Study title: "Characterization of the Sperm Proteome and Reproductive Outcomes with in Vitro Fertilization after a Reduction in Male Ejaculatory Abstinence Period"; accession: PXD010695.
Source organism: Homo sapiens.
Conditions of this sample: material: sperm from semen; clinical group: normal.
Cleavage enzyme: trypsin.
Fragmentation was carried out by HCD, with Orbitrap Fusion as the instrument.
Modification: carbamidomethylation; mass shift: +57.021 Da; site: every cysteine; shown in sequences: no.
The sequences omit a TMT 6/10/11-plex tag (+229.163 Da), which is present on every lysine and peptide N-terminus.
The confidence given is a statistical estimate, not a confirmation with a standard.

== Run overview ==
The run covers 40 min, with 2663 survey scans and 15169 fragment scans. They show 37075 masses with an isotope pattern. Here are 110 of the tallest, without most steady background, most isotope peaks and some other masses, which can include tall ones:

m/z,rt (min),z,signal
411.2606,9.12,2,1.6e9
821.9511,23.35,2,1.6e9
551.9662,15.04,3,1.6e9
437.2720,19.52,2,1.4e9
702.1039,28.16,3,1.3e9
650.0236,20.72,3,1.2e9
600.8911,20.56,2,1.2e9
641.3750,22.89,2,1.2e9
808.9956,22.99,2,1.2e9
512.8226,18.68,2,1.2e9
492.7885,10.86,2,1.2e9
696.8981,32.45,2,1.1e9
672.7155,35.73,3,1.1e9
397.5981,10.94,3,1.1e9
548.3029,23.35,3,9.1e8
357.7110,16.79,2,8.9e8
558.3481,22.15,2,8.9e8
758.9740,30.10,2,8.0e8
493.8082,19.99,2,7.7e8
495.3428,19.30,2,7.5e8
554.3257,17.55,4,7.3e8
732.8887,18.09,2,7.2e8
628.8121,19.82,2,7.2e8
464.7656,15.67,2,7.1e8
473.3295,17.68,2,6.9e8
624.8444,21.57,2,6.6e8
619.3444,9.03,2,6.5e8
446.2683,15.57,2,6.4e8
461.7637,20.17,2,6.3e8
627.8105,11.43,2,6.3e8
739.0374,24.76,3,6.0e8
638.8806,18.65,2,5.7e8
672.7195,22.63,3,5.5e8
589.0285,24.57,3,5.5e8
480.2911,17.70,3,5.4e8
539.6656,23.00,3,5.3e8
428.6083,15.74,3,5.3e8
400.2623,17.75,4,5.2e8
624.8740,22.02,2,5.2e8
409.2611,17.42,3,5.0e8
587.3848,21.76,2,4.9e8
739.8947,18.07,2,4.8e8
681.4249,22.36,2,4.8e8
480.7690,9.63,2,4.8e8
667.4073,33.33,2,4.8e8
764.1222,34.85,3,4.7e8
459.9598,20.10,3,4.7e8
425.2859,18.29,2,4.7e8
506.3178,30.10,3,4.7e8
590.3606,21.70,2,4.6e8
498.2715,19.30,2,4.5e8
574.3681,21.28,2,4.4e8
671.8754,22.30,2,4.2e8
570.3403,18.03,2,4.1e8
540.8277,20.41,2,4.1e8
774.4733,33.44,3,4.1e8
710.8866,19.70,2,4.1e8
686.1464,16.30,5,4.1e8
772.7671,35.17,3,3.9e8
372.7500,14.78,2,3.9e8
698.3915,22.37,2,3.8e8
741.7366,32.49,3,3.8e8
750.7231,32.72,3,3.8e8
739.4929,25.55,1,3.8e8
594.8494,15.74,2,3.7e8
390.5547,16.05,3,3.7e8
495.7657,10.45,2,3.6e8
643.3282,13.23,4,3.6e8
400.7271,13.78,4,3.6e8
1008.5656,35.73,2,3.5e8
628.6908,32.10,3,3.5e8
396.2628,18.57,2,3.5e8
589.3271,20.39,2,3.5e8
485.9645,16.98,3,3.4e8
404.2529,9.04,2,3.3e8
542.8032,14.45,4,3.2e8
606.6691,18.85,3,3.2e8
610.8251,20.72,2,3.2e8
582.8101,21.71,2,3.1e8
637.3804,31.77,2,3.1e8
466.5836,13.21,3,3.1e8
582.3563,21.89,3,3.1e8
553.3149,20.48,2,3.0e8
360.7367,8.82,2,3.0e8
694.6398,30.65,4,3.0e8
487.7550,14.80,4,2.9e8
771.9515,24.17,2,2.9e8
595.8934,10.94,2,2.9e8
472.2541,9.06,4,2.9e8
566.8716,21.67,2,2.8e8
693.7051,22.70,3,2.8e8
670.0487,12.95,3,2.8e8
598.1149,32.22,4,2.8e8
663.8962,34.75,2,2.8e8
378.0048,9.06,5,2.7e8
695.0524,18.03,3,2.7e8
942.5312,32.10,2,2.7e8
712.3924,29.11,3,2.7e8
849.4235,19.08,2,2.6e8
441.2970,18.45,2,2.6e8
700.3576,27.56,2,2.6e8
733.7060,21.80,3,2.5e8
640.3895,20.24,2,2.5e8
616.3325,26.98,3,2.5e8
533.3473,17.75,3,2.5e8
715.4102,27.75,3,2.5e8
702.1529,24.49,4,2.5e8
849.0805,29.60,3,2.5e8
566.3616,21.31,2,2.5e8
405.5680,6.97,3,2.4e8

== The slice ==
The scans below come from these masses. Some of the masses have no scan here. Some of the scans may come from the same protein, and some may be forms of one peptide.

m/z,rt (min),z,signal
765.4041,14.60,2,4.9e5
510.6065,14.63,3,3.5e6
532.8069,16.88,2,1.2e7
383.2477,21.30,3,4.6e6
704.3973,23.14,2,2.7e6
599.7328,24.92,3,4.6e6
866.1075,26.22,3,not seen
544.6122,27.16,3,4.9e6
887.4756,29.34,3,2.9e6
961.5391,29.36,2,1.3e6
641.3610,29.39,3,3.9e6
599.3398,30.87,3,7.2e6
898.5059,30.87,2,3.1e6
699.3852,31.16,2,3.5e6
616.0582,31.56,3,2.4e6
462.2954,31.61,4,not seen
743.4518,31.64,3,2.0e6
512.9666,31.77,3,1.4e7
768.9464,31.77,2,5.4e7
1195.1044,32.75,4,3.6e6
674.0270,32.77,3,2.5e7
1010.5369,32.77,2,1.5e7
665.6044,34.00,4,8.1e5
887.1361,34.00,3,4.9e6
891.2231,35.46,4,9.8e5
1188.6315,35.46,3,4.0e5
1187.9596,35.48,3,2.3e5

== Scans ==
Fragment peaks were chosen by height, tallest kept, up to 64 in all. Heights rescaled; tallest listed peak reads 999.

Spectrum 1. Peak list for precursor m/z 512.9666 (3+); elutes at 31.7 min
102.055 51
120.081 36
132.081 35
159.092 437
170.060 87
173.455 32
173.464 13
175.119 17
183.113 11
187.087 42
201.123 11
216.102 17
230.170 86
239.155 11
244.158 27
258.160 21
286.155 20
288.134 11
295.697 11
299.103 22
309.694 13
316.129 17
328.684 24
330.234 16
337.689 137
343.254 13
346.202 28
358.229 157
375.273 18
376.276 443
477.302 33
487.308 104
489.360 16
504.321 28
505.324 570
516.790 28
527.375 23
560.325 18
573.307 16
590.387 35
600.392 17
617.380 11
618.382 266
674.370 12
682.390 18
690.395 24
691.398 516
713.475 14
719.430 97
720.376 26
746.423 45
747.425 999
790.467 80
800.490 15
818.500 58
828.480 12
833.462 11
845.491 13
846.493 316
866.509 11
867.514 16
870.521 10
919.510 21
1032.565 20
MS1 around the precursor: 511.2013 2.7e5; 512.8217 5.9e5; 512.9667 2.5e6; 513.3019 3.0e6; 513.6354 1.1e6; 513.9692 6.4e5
Proposed peptide: QFLEVWEK, secure
Assignments:
376.28 y1
505.32 y2
691.40 y3
346.20 y3++
790.47 y4
919.51 y5
358.23 b1
618.38 b3
747.43 b4
846.49 b5
1032.57 b6
487.31 y2-H2O
244.16 y2-H2O++
674.37 y3-NH3
337.69 y3-NH3++
828.48 b5-H2O
330.23 a1
477.30 a2
590.39 a3
719.43 a4
818.50 a5
258.16 int VW-CO
286.16 int VW
288.13 int WE-CO
316.13 int WE
102.06 immonium E
120.08 immonium F
159.09 immonium W
230.17 cleaved tag

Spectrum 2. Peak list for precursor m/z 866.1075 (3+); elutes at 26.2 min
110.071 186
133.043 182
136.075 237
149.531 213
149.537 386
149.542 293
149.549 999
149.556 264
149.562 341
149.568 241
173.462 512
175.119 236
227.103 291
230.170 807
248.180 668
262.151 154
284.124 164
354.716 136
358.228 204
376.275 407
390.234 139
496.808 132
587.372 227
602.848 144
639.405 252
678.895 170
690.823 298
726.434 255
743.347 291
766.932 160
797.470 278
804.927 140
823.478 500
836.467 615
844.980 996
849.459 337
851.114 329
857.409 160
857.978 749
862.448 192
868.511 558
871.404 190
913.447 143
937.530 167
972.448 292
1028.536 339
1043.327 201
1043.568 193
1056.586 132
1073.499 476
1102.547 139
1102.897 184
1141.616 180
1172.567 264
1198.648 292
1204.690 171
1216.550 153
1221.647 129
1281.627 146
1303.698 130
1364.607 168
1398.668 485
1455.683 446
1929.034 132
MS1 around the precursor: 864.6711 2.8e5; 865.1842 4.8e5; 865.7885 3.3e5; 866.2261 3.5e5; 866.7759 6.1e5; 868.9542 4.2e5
Proposed peptide: QPALSAACLGPEVTTQYGGQYR, secure
Assignments:
175.12 y1
743.35 y6
871.40 y7
972.45 y8
1073.50 y9
1172.57 y10
1398.67 y12
1455.68 y13
358.23 b1
639.41 b4
726.43 b5
797.47 b6
868.51 b7
1028.54 b8
1141.62 b9
1198.65 b10
690.82 y12-H2O++
284.12 int GPE
133.04 immonium C(cam)
136.08 immonium Y
230.17 cleaved tag

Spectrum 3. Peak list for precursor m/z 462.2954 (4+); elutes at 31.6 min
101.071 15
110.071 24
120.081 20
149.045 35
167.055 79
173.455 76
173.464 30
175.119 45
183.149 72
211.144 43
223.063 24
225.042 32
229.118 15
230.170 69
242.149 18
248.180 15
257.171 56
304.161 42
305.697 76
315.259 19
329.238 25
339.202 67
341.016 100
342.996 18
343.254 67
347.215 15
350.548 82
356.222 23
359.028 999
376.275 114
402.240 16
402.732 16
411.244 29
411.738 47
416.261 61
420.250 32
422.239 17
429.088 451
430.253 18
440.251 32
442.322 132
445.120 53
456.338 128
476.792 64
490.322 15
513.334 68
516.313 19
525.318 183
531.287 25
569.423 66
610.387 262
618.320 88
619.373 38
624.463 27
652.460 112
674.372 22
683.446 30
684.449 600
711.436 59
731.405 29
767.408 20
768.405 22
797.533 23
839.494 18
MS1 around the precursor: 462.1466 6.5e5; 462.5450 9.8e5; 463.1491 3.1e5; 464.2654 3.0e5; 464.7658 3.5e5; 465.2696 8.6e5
Proposed peptide: LLLDIPLQTPHK, secure
Assignments:
376.28 y1
513.33 y2
257.17 y2++
610.39 y3
305.70 y3++
711.44 y4
356.22 y4++
839.49 y5
420.25 y5++
476.79 y6++
525.32 y7++
350.55 y7+++
343.25 b1
456.34 b2
569.42 b3
684.45 b4
797.53 b5
347.22 y4-H2O++
411.24 y5-H2O++
411.74 y5-NH3++
516.31 y7-H2O++
315.26 a1
183.15 int IP-CO
211.14 int IP
229.12 int LD
242.15 int LQ
339.20 int PLQ
440.25 int PLQT
101.07 immonium Q
110.07 immonium H
230.17 cleaved tag

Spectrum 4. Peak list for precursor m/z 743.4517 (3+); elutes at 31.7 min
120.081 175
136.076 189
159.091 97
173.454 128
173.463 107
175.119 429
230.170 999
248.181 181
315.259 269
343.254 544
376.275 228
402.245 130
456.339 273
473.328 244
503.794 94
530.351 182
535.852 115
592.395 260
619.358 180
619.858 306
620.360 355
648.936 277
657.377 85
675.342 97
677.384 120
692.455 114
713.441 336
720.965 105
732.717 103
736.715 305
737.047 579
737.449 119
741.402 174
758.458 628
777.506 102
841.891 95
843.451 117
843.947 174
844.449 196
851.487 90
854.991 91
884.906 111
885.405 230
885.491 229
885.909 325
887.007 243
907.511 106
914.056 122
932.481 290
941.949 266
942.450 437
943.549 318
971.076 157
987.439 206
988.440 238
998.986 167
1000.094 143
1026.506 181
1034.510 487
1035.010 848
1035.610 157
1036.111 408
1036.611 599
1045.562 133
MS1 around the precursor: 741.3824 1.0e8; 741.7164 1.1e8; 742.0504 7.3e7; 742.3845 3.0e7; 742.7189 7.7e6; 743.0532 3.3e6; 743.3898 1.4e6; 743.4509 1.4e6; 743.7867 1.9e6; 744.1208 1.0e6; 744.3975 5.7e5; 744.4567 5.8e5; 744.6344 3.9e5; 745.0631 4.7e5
Proposed peptide: LIAADKLISGLGSENIR, secure
Assignments:
175.12 y1
402.25 y3
675.34 y6
932.48 y9
1045.56 y10
758.46 y12++
851.49 y14++
887.01 y15++
943.55 y16++
343.25 b1
456.34 b2
713.44 b5
535.85 b6++
592.40 b7++
648.94 b8++
692.46 b9++
720.97 b10++
777.51 b11++
914.06 b14++
971.08 b15++
315.26 a1
737.45 precursor-H2O+++
230.17 cleaved tag

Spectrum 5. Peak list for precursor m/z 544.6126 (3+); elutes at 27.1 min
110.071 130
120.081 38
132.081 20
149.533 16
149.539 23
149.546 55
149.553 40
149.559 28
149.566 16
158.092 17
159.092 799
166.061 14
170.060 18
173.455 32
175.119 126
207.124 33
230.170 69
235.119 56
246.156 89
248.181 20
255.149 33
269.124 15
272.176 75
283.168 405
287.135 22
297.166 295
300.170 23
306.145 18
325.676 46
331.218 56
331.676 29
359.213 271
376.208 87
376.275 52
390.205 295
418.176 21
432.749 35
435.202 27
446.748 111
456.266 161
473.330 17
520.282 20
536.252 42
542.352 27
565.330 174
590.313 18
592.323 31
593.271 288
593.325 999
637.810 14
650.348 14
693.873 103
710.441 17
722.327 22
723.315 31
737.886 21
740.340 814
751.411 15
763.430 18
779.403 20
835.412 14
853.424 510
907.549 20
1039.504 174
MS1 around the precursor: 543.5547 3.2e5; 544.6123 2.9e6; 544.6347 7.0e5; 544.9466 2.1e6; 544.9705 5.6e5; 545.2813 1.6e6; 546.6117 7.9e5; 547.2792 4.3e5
Proposed peptide: EPHWLFGTMER, secure
Assignments:
175.12 y1
435.20 y3
536.25 y4
593.27 y5
740.34 y6
853.42 y7
1039.50 y8
359.21 b1
456.27 b2
593.33 b3
297.17 b3++
779.40 b4
390.21 b4++
446.75 b5++
520.28 b6++
158.09 y1-NH3
287.14 y2-NH3
418.18 y3-NH3
722.33 y6-H2O
723.32 y6-NH3
835.41 y7-H2O
590.31 b8-H2O++
331.22 a1
565.33 a3
751.41 a4
207.12 int PH-CO
235.12 int PH
272.18 int WL-CO
300.17 int WL
306.15 int FGT
110.07 immonium H
120.08 immonium F
159.09 immonium W
230.17 cleaved tag

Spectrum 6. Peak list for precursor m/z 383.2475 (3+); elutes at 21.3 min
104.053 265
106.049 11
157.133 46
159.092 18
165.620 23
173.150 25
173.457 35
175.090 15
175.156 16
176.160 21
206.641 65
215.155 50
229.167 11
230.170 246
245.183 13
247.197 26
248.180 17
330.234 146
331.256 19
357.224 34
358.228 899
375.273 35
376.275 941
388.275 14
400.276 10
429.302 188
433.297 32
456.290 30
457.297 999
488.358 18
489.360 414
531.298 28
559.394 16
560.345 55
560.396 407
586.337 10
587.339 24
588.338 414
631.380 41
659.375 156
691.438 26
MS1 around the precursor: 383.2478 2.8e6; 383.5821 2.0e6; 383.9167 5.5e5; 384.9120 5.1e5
Proposed peptide: AGLGMLK, favoured
Assignments:
376.28 y1
489.36 y2
245.18 y2++
358.23 b2
659.38 b5
330.23 a2
631.38 a5
104.05 immonium M
230.17 cleaved tag

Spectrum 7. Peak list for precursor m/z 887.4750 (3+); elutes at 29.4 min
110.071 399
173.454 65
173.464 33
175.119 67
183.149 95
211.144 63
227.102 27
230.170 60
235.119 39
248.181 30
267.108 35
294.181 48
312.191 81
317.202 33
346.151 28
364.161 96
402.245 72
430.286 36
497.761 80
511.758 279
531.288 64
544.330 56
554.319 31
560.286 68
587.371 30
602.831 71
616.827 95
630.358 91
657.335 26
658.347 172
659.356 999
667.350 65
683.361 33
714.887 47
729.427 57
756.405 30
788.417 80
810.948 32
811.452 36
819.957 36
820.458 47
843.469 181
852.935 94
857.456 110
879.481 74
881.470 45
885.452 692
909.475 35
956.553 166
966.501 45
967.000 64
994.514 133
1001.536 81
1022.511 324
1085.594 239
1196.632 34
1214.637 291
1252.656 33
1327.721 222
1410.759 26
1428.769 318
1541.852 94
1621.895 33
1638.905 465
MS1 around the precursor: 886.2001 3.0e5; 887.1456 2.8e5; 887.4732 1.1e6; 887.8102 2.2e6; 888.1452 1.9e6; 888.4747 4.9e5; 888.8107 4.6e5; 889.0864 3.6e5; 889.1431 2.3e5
Proposed peptide: SINDPEHPLTLEELNVVEQVR, secure
Assignments:
175.12 y1
402.25 y3
531.29 y4
630.36 y5
729.43 y6
843.47 y7
956.55 y8
1085.59 y9
1214.64 y10
1327.72 y11
1428.77 y12
714.89 y12++
1541.85 y13
1638.91 y14
819.96 y14++
1001.54 y17++
317.20 b1
430.29 b2
544.33 b3
659.36 b4
756.41 b5
885.45 b6
1022.51 b7
511.76 b7++
560.29 b8++
616.83 b9++
667.35 b10++
788.42 b12++
852.94 b13++
909.48 b14++
966.50 b15++
1196.63 y10-H2O
1410.76 y12-H2O
810.95 y14-H2O++
879.48 y15-H2O++
658.35 b10-H2O++
857.46 a6
994.51 a7
881.47 precursor-H2O+++
183.15 int PL-CO
211.14 int PL
227.10 int PE
235.12 int HP
267.11 int EH
294.18 int PLT-H2O
312.19 int PLT
346.15 int PEH-H2O
364.16 int PEH
554.32 int PLTLE
683.36 int PLTLEE
110.07 immonium H
230.17 cleaved tag
811.45 y14-H2O++ iso1
820.46 y14++ iso1
967.00 b15++ iso1

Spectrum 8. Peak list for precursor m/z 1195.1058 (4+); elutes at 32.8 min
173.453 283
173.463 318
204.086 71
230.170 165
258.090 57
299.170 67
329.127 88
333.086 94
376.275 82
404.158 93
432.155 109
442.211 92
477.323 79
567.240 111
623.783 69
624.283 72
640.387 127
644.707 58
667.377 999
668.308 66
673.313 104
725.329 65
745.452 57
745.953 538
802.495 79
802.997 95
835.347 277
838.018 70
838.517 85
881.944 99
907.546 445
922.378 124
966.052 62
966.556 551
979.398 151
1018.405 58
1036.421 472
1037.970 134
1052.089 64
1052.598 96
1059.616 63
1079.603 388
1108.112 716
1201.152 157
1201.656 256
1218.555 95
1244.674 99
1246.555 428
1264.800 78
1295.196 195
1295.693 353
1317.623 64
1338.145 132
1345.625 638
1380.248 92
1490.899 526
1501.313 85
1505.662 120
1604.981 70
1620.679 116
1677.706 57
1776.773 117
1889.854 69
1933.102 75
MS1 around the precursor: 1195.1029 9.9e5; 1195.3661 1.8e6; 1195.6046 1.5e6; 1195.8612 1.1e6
Proposed peptide: DTCGGDSGGPLVCN[Deamidated]GVLQGITSWGPEPCALPEKPAVYTK isolated at M+1, probable
Assignments:
376.28 y1
477.32 y2
640.39 y3
907.55 y6
1264.80 y7
1490.90 y9
745.95 y9++
802.50 y10++
838.02 y11++
966.56 y13++
644.71 y13+++
1079.60 y15++
1108.11 y16++
1201.15 y17++
1244.67 y18++
1295.20 y19++
1380.25 y21++
835.35 b6
922.38 b7
979.40 b8
1036.42 b9
1246.56 b11
1345.63 b12
1505.66 b13
1620.68 b14
1677.71 b15
1776.77 b16
1889.85 b17
1018.41 b9-H2O
1218.56 a11
1317.62 a12
258.09 int PC
299.17 int LQG
329.13 int PCA
333.09 int CN[Deamidated]G
432.16 int VCN[Deamidated]G
442.21 int PCAL
668.31 int PEPCAL
230.17 cleaved tag
803.00 y10++ iso1
838.52 y11++ iso1
1201.66 y17++ iso1
1295.69 y19++ iso1

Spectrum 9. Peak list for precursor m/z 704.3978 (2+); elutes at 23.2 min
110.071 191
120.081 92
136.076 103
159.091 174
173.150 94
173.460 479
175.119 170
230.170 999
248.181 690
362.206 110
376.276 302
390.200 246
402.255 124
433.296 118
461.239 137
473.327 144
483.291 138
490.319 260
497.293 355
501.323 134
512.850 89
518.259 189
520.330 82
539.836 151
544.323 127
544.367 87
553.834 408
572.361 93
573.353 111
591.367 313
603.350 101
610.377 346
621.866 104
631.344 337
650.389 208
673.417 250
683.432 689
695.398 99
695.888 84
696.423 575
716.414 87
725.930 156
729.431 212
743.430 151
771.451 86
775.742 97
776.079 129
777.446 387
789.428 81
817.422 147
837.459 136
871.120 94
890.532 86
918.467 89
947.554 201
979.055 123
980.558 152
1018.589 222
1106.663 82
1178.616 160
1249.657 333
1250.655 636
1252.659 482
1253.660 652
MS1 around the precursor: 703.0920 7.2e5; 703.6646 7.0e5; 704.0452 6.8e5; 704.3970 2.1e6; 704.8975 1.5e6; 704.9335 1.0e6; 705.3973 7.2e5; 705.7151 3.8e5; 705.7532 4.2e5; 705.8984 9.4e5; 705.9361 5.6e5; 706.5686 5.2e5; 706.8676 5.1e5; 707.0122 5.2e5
Proposed peptide: CAGLWTGGK, secure
Assignments:
376.28 y1
433.30 y2
490.32 y3
591.37 y4
777.45 y5
890.53 y6
947.55 y7
1018.59 y8
390.20 b1
461.24 b2
518.26 b3
631.34 b4
817.42 b5
918.47 b6
573.35 y4-H2O
362.21 a1
603.35 a4
789.43 a5
695.89 precursor-NH3++
159.09 immonium W
230.17 cleaved tag

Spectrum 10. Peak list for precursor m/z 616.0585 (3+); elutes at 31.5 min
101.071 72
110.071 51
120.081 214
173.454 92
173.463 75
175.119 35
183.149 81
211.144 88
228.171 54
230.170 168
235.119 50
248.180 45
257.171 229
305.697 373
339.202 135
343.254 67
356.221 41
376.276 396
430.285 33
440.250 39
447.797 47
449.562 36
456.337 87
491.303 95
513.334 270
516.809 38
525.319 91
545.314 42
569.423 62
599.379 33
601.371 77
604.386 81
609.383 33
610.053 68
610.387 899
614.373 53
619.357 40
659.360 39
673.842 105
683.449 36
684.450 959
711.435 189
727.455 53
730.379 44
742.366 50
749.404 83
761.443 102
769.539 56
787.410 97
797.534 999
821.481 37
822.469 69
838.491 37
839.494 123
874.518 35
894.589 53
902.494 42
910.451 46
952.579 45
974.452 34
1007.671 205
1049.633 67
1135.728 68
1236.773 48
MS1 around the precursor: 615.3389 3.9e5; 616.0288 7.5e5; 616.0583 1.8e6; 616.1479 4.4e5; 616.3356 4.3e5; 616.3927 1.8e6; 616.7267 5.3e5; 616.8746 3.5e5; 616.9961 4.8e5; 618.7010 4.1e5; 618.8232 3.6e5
Same neutral mass as scan 3, at another charge and at about the same time. The peaks in common include scan 3's y2, y2++, y3, y3++, y4, y4++, y5 and y7++.
Proposed peptide: LLLDIPLQTPHK, secure
Assignments:
376.28 y1
513.33 y2
257.17 y2++
610.39 y3
305.70 y3++
711.44 y4
356.22 y4++
839.49 y5
952.58 y6
1049.63 y7
525.32 y7++
343.25 b1
456.34 b2
569.42 b3
684.45 b4
797.53 b5
894.59 b6
1007.67 b7
1135.73 b8
1236.77 b9
821.48 y5-H2O
822.47 y5-NH3
516.81 y7-NH3++
769.54 a5
610.05 precursor-H2O+++
183.15 int IP-CO
211.14 int IP
235.12 int PH
339.20 int PLQ
440.25 int PLQT
101.07 immonium Q
110.07 immonium H
230.17 cleaved tag

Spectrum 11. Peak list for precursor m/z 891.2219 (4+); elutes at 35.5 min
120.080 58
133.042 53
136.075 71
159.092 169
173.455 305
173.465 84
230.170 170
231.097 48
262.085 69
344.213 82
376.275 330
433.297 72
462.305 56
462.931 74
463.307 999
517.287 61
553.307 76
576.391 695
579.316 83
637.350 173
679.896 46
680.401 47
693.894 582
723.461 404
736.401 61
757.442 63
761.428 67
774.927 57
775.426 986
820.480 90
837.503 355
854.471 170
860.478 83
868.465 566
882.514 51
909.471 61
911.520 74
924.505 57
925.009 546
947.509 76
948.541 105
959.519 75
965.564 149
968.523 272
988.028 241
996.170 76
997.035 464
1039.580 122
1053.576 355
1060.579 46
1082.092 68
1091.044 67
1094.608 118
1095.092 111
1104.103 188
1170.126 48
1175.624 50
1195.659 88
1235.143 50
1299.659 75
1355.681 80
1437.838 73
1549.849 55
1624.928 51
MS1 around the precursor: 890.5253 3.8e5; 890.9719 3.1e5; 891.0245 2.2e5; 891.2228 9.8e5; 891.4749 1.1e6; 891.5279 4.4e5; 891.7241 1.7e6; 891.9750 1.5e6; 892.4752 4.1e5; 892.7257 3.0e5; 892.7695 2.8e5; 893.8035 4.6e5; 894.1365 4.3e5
Proposed peptide: AETGKCPALYWLSGLTCTEQNFISK, secure
Assignments:
376.28 y1
463.31 y2
576.39 y3
723.46 y4
837.50 y5
965.56 y6
1094.61 y7
1195.66 y8
1355.68 y9
553.31 b6++
637.35 b8++
693.89 b9++
1549.85 b10
775.43 b10++
868.47 b11++
925.01 b12++
968.52 b13++
997.04 b14++
1053.58 b15++
1104.10 b16++
820.48 y5-NH3
948.54 y6-NH3
959.52 b13-H2O++
988.03 b14-H2O++
1095.09 b16-H2O++
231.10 int ET
262.09 int TC
120.08 immonium F
133.04 immonium C(cam)
136.08 immonium Y
159.09 immonium W
230.17 cleaved tag

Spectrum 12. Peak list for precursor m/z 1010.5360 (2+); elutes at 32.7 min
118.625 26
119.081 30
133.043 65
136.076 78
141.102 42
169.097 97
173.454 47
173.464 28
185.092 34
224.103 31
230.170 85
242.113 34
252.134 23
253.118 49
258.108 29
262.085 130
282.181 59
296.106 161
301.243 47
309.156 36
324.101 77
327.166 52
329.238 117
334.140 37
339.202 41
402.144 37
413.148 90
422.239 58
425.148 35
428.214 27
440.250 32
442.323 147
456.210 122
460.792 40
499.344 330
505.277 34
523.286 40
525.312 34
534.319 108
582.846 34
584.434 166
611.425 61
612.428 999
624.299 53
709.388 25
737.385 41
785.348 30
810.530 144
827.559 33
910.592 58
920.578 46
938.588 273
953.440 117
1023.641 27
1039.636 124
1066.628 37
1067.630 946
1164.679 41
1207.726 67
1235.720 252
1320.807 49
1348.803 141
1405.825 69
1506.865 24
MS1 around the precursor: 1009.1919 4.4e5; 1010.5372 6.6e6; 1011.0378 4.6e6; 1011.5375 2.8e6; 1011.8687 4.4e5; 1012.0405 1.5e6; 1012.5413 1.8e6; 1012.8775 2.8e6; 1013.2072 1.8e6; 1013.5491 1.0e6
Proposed peptide: VLGLPTQEPALGTTCYA, secure
Assignments:
253.12 y2
413.15 y3
785.35 y7
953.44 y9
329.24 b1
442.32 b2
499.34 b3
612.43 b4
810.53 b6
938.59 b7
1067.63 b8
1164.68 b9
1235.72 b10
1348.80 b11
1405.83 b12
1506.87 b13
920.58 b7-H2O
301.24 a1
584.43 a4
910.59 a7
1039.64 a8
1207.73 a10
1320.81 a11
141.10 int PA-CO
169.10 int PA
258.11 int QE
262.09 int TC
282.18 int PAL
296.11 int CY-CO
309.16 int PTQ-H2O
324.10 int CY
327.17 int PTQ
339.20 int PALG
425.15 int TCY
440.25 int LPTQ
456.21 int PTQE
624.30 int PTQEPA
133.04 immonium C(cam)
136.08 immonium Y
230.17 cleaved tag

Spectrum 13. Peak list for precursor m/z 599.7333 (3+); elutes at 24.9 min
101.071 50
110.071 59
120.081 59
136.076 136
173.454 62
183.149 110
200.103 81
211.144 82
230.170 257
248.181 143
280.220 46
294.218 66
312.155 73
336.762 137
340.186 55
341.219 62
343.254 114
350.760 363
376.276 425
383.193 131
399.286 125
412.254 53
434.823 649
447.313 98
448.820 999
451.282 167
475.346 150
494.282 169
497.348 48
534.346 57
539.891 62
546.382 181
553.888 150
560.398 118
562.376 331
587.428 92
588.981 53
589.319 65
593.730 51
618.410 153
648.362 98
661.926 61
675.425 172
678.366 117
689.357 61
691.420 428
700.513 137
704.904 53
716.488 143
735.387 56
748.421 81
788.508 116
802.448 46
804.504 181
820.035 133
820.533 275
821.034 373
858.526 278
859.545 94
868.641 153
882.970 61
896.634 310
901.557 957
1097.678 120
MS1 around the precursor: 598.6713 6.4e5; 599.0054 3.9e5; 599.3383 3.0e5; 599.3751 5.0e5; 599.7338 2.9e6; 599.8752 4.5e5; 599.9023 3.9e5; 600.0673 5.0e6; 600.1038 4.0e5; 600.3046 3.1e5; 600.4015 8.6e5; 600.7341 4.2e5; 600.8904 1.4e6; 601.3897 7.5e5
Proposed peptide: KLPVPLESVK, secure
Assignments:
376.28 y1
475.35 y2
562.38 y3
691.42 y4
804.50 y5
901.56 y6
451.28 y6++
1097.68 y8
587.43 b1
294.22 b1++
700.51 b2
350.76 b2++
399.29 b3++
896.63 b4
448.82 b4++
497.35 b5++
553.89 b6++
618.41 b7++
661.93 b8++
868.64 a4
593.73 precursor-H2O+++
183.15 int LP-CO
211.14 int LP
340.19 int PLE
230.17 cleaved tag

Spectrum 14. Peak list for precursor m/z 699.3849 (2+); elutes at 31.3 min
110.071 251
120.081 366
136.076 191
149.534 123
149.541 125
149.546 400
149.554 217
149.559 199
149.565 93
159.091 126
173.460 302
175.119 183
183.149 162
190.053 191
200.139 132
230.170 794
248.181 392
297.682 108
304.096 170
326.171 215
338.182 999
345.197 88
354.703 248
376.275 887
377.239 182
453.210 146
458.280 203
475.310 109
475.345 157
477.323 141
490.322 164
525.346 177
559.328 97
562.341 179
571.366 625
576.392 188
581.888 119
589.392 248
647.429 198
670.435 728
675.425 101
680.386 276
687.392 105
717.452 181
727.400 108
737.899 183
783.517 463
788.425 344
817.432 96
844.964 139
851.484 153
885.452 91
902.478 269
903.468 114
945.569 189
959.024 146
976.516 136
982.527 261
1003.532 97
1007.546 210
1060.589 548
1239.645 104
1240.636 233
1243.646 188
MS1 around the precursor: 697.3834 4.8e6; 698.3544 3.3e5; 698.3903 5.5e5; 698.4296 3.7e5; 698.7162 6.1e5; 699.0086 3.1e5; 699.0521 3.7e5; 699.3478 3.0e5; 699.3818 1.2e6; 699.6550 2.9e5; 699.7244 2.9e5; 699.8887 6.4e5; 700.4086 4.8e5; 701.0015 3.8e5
Proposed peptide: FLVQLDDYR, secure
Assignments:
175.12 y1
338.18 y2
453.21 y3
377.24 b1
490.32 b2
589.39 b3
717.45 b4
945.57 b6
1060.59 b7
1003.53 y8-H2O
120.08 immonium F
136.08 immonium Y
230.17 cleaved tag

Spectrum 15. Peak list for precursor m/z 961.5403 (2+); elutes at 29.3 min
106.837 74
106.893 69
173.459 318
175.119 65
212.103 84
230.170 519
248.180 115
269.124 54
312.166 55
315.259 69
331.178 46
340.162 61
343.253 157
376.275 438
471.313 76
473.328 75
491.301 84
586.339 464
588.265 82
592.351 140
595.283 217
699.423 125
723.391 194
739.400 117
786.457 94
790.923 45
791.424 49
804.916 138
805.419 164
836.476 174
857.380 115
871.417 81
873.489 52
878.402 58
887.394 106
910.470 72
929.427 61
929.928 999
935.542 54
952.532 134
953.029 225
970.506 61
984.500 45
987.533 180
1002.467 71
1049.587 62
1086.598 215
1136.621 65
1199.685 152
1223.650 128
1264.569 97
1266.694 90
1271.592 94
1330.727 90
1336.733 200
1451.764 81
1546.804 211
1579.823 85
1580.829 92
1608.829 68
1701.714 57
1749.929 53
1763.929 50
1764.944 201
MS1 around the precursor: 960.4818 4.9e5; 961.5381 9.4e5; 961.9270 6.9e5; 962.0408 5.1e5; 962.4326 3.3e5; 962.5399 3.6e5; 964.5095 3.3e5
Proposed peptide: LQDLSSNVLMTDK, secure
Assignments:
376.28 y1
491.30 y2
592.35 y3
723.39 y4
836.48 y5
935.54 y6
1049.59 y7
1136.62 y8
1223.65 y9
1336.73 y10
1451.76 y11
1579.82 y12
343.25 b1
471.31 b2
586.34 b3
699.42 b4
786.46 b5
873.49 b6
987.53 b7
1086.60 b8
1199.69 b9
1330.73 b10
1546.80 b12
970.51 b7-NH3
315.26 a1
952.53 precursor-H2O++
953.03 precursor-NH3++
230.17 cleaved tag
1580.83 y12 iso1

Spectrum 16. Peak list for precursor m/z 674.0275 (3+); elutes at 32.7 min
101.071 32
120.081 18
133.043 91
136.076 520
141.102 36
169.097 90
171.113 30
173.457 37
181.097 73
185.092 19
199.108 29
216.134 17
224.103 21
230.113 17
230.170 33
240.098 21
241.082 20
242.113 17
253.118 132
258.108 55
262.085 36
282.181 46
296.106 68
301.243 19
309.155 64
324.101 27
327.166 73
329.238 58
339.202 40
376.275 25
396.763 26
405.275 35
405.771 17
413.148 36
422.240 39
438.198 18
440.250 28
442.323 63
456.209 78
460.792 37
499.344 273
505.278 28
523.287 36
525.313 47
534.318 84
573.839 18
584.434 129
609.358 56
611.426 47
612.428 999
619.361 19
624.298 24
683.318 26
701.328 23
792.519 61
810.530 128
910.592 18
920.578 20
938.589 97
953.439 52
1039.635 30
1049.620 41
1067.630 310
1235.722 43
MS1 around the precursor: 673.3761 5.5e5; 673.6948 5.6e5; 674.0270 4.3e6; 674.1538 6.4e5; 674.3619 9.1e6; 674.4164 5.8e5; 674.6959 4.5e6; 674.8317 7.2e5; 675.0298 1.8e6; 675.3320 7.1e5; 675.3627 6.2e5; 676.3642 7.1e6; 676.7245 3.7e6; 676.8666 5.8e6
The same neutral mass as scan 12, at another charge and at about the same time. The peaks in common include scan 12's b4, b6, b7, b8, b10, y2, y3 and y9.
Proposed peptide: VLGLPTQEPALGTTCYA, secure
Assignments:
253.12 y2
413.15 y3
953.44 y9
329.24 b1
442.32 b2
499.34 b3
612.43 b4
810.53 b6
938.59 b7
1067.63 b8
1235.72 b10
792.52 b6-H2O
920.58 b7-H2O
1049.62 b8-H2O
301.24 a1
584.43 a4
910.59 a7
1039.64 a8
141.10 int PA-CO
169.10 int PA
171.11 int LG
181.10 int PT-H2O
199.11 int PT
230.11 int TQ
240.10 int QE-H2O
258.11 int QE
262.09 int TC
282.18 int PAL
296.11 int CY-CO
309.16 int PTQ-H2O
324.10 int CY
327.17 int PTQ
339.20 int PALG
440.25 int LPTQ
456.21 int PTQE
624.30 int PTQEPA
101.07 immonium Q
133.04 immonium C(cam)
136.08 immonium Y
230.17 cleaved tag

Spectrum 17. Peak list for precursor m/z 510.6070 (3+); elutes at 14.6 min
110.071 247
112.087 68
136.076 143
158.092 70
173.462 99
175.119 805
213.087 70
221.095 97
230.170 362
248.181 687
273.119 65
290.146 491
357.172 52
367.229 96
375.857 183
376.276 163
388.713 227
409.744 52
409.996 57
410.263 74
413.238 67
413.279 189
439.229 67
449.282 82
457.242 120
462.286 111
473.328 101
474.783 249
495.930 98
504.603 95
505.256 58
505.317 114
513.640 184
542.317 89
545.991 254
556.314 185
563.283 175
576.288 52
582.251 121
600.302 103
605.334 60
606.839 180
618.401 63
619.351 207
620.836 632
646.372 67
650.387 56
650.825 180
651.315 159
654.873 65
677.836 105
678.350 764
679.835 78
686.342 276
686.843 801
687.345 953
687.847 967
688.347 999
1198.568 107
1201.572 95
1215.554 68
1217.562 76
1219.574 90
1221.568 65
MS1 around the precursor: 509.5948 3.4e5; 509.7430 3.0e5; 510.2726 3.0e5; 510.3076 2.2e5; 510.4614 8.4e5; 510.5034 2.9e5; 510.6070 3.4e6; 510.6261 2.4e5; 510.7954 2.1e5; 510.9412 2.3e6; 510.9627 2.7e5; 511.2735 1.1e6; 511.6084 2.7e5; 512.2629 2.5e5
Proposed peptide: TMKEYEDR, secure
Assignments:
175.12 y1
290.15 y2
582.25 y4
600.30 y7++
410.26 b3++
474.78 b4++
556.31 b5++
620.84 b6++
678.35 b7++
158.09 y1-NH3
273.12 y2-NH3
504.60 precursor-H2O+++
112.09 immonium R-NH3
136.08 immonium Y
230.17 cleaved tag

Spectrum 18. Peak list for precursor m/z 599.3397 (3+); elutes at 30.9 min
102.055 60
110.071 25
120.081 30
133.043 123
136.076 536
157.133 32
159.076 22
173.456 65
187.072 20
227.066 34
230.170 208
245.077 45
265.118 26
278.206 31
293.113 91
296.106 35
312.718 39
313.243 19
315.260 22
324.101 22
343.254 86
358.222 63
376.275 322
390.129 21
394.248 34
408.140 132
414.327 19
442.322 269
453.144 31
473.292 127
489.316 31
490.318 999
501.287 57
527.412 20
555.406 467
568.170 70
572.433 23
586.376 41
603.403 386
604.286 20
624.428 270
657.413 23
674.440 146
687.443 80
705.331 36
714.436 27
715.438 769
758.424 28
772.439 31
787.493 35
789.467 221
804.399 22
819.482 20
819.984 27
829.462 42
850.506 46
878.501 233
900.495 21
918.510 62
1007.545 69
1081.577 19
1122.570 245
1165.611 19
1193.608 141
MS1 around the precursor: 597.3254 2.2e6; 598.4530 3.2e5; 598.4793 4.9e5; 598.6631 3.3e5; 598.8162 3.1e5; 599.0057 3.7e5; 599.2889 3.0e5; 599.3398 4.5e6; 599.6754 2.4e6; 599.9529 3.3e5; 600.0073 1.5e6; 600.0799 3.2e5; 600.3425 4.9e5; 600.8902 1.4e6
Proposed peptide: LVLCYEDALNK, secure
Assignments:
376.28 y1
490.32 y2
603.40 y3
674.44 y4
789.47 y5
918.51 y6
1081.58 y7
343.25 b1
442.32 b2
555.41 b3
715.44 b4
878.50 b5
1007.55 b6
1122.57 b7
1193.61 b8
473.29 y2-NH3
586.38 y3-NH3
657.41 y4-NH3
772.44 y5-NH3
900.50 y6-H2O
315.26 a1
414.33 a2
527.41 a3
687.44 a4
850.51 a5
1165.61 a8
159.08 int DA-CO
187.07 int DA
227.07 int ED-H2O
245.08 int ED
265.12 int YE-CO
293.11 int YE
296.11 int CY-CO
324.10 int CY
390.13 int YED-H2O
408.14 int YED
453.14 int CYE
568.17 int CYED
102.06 immonium E
133.04 immonium C(cam)
136.08 immonium Y
230.17 cleaved tag

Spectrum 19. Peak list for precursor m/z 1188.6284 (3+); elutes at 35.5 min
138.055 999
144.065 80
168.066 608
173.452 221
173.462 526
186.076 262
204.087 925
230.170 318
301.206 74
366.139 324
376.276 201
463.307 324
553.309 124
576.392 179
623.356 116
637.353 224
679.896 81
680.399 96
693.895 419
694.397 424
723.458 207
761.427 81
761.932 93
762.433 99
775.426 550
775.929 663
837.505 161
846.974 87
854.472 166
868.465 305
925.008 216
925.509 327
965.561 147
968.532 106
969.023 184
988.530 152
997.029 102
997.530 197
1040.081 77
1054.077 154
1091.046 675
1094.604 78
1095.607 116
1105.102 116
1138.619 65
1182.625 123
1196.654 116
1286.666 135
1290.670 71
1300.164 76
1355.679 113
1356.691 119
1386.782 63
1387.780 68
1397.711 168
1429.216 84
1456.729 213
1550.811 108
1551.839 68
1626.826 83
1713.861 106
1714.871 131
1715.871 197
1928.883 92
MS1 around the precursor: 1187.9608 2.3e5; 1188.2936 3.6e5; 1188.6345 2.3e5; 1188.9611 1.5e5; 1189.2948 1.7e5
Proposed peptide: AETGKCPALYWLSGLTCTEQNFISK isolated at M+2, secure
Assignments:
376.28 y1
463.31 y2
576.39 y3
723.46 y4
837.51 y5
965.56 y6
1094.60 y7
1355.68 y9
1456.73 y10
1626.83 y12
1713.86 y13
301.21 b1
553.31 b6++
637.35 b8++
1386.78 b9
693.90 b9++
775.43 b10++
868.47 b11++
925.01 b12++
968.53 b13++
997.03 b14++
988.53 b14-NH3++
230.17 cleaved tag
694.40 b9++ iso1
775.93 b10++ iso1
925.51 b12++ iso1
997.53 b14++ iso1
1095.61 y7 iso1
1356.69 y9 iso1
1387.78 b9 iso1
1714.87 y13 iso1
1715.87 y13 iso2

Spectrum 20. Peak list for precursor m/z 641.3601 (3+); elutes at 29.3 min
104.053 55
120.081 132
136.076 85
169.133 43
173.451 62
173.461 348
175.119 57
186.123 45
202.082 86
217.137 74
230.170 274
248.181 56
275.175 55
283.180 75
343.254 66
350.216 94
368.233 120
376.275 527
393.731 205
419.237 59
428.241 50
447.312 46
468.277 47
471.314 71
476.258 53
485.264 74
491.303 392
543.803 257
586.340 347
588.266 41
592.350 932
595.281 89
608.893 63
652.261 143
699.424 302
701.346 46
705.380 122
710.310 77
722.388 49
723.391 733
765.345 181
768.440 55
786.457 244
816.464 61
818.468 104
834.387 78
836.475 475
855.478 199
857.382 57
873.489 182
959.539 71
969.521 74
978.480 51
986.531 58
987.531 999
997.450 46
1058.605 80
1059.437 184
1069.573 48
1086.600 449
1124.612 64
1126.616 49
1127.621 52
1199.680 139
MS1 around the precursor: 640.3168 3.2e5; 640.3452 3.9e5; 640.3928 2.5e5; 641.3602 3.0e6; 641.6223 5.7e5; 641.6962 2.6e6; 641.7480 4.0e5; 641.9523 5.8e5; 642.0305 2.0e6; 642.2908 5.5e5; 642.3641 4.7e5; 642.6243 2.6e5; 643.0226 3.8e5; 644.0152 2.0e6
The same neutral mass as scan 15, in a different charge state and at about the same time. Shared peaks include scan 15's b7, b8, b9, y1, y2, y3, y4 and y5.
Proposed peptide: LQDLSSNVLMTDK, secure
Assignments:
376.28 y1
491.30 y2
592.35 y3
723.39 y4
836.48 y5
468.28 y6++
343.25 b1
471.31 b2
586.34 b3
699.42 b4
786.46 b5
873.49 b6
987.53 b7
1086.60 b8
1199.68 b9
705.38 y4-H2O
818.47 y5-H2O
768.44 b5-H2O
855.48 b6-H2O
969.52 b7-H2O
1069.57 b8-NH3
959.54 a7
1058.61 a8
202.08 int SN
104.05 immonium M
230.17 cleaved tag

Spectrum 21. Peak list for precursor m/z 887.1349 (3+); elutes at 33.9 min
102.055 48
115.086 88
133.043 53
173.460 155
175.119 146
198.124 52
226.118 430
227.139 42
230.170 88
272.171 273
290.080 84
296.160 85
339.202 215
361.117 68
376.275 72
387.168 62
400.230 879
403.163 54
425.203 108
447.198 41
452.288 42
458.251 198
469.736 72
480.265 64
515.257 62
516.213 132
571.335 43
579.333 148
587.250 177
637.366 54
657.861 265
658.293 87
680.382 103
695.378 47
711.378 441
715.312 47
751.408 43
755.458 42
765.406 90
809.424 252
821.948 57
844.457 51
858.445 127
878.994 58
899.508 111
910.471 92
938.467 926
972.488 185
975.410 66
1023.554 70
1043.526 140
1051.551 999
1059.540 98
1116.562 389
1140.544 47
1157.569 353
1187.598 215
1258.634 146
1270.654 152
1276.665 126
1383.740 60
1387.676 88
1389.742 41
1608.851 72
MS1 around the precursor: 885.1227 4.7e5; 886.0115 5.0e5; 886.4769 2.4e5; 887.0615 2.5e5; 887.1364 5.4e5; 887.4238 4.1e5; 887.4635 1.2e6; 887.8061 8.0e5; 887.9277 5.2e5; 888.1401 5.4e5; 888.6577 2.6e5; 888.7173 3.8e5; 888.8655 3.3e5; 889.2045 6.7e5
Proposed peptide: SYVTEELPQLINANFPVDPQR, secure
Assignments:
175.12 y1
400.23 y3
515.26 y4
711.38 y6
858.45 y7
972.49 y8
1043.53 y9
1157.57 y10
1270.65 y11
1383.74 y12
1608.85 y14
480.27 b2
579.33 b3
680.38 b4
809.42 b5
938.47 b6
1051.55 b7
1276.67 b9
1389.74 b10
1140.54 y10-NH3
910.47 a6
1023.55 a7
198.12 int PQ-CO
226.12 int PQ
339.20 int LPQ
447.20 int NANF
452.29 int LPQL
637.37 int PQLINA
102.06 immonium E
230.17 cleaved tag

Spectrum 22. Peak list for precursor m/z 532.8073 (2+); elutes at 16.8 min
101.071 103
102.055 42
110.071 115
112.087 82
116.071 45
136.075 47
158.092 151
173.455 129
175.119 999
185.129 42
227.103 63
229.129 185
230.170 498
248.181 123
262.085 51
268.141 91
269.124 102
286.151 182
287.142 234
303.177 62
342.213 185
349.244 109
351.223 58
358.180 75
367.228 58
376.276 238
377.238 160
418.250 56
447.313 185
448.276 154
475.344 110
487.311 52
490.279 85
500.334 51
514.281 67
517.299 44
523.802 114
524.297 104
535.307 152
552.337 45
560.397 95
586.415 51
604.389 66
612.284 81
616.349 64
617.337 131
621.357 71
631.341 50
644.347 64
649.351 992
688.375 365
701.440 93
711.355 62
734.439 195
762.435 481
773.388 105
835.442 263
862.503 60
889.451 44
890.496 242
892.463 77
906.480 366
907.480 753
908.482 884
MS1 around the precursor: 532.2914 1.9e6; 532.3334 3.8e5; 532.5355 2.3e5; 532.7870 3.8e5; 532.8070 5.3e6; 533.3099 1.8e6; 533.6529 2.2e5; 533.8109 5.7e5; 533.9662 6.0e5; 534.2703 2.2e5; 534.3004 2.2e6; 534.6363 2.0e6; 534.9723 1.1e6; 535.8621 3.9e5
Proposed peptide: FASNIQR, secure
Assignments:
175.12 y1
303.18 y2
617.34 y5
688.38 y6
377.24 b1
448.28 b2
535.31 b3
649.35 b4
762.44 b5
890.50 b6
158.09 y1-NH3
286.15 y2-NH3
517.30 b3-H2O
631.34 b4-H2O
349.24 a1
621.36 a4
734.44 a5
862.50 a6
523.80 precursor-H2O++
524.30 precursor-NH3++
101.07 immonium Q
112.09 immonium R-NH3
230.17 cleaved tag
Probably co-isolated: TSPEELVNDHAR/3 at m/z 532.94, with b2 418.25, y5 612.28, b4 644.35, y6 711.36, b5 773.39

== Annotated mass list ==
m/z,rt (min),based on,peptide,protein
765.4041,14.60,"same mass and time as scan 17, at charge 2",TMKEYEDR,DNAH10
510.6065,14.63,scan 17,TMKEYEDR,DNAH10
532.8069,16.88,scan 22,FASNIQR,DNAH10
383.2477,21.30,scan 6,AGLGMLK (uncertain),"DNAH10, if the peptide is right"
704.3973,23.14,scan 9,CAGLWTGGK,KLK2
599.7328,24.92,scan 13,KLPVPLESVK,RANBP2 (or a close relative)
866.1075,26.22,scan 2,QPALSAACLGPEVTTQYGGQYR,APEH
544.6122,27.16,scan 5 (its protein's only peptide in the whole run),EPHWLFGTMER,CHKB (rests on one peptide)
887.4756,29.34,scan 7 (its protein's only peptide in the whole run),SINDPEHPLTLEELNVVEQVR,CIAO2B (rests on one peptide)
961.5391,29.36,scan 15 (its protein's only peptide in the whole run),LQDLSSNVLMTDK,STKLD1 (rests on one peptide)
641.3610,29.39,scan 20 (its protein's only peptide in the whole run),LQDLSSNVLMTDK,STKLD1 (rests on one peptide)
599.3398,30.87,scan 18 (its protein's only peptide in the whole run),LVLCYEDALNK,ODAD1 (rests on one peptide)
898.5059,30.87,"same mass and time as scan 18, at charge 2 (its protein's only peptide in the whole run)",LVLCYEDALNK,ODAD1 (rests on one peptide)
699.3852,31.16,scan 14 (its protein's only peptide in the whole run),FLVQLDDYR,WDR41 (rests on one peptide)
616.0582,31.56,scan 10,LLLDIPLQTPHK,RANBP2 (or a close relative)
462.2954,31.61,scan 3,LLLDIPLQTPHK,RANBP2 (or a close relative)
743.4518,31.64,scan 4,LIAADKLISGLGSENIR,DNAH10
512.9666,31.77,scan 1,QFLEVWEK,APEH
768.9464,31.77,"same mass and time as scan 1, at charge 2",QFLEVWEK,APEH
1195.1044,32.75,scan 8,DTCGGDSGGPLVCN[Deamidated]GVLQGITSWGPEPCALPEKPAVYTK isolated at M+1,KLK2
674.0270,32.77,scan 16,VLGLPTQEPALGTTCYA,KLK2
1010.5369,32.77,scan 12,VLGLPTQEPALGTTCYA,KLK2
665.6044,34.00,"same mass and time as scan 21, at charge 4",SYVTEELPQLINANFPVDPQR,ESD
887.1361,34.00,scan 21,SYVTEELPQLINANFPVDPQR,ESD
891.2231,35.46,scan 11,AETGKCPALYWLSGLTCTEQNFISK,ESD
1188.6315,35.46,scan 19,AETGKCPALYWLSGLTCTEQNFISK isolated at M+2,ESD
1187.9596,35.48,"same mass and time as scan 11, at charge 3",AETGKCPALYWLSGLTCTEQNFISK,ESD

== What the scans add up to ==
- Scans 1 and 2: 2 peptides of Acylamino-acid-releasing enzyme (APEH, P13798). These scans cover residues 23-44 and 119-126 of its 732 residues.
- Scans 3, 10 and 13: 2 peptides of E3 SUMO-protein ligase RanBP2 (RANBP2, P49792). These scans cover residues 734-743 and 2145-2156 of its 3224 residues. Each could also come from a close relative.
- Scans 4, 17 and 22: 3 peptides of Dynein axonemal heavy chain 10 (DNAH10, Q8IVF4). These scans cover residues 207-213, 614-621 and 3317-3333 of its 4471 residues. Scan 6 may belong here too.
- Scans 8, 9, 12 and 16: 3 peptides of Kallikrein-2 (KLK2, P20151). These scans cover residues 138-154 and 198-245 of its 261 residues.
- Scans 11, 19 and 21: 2 peptides of S-formylglutathione hydrolase (ESD, P10768). These scans cover residues 40-64 and 122-142 of its 282 residues.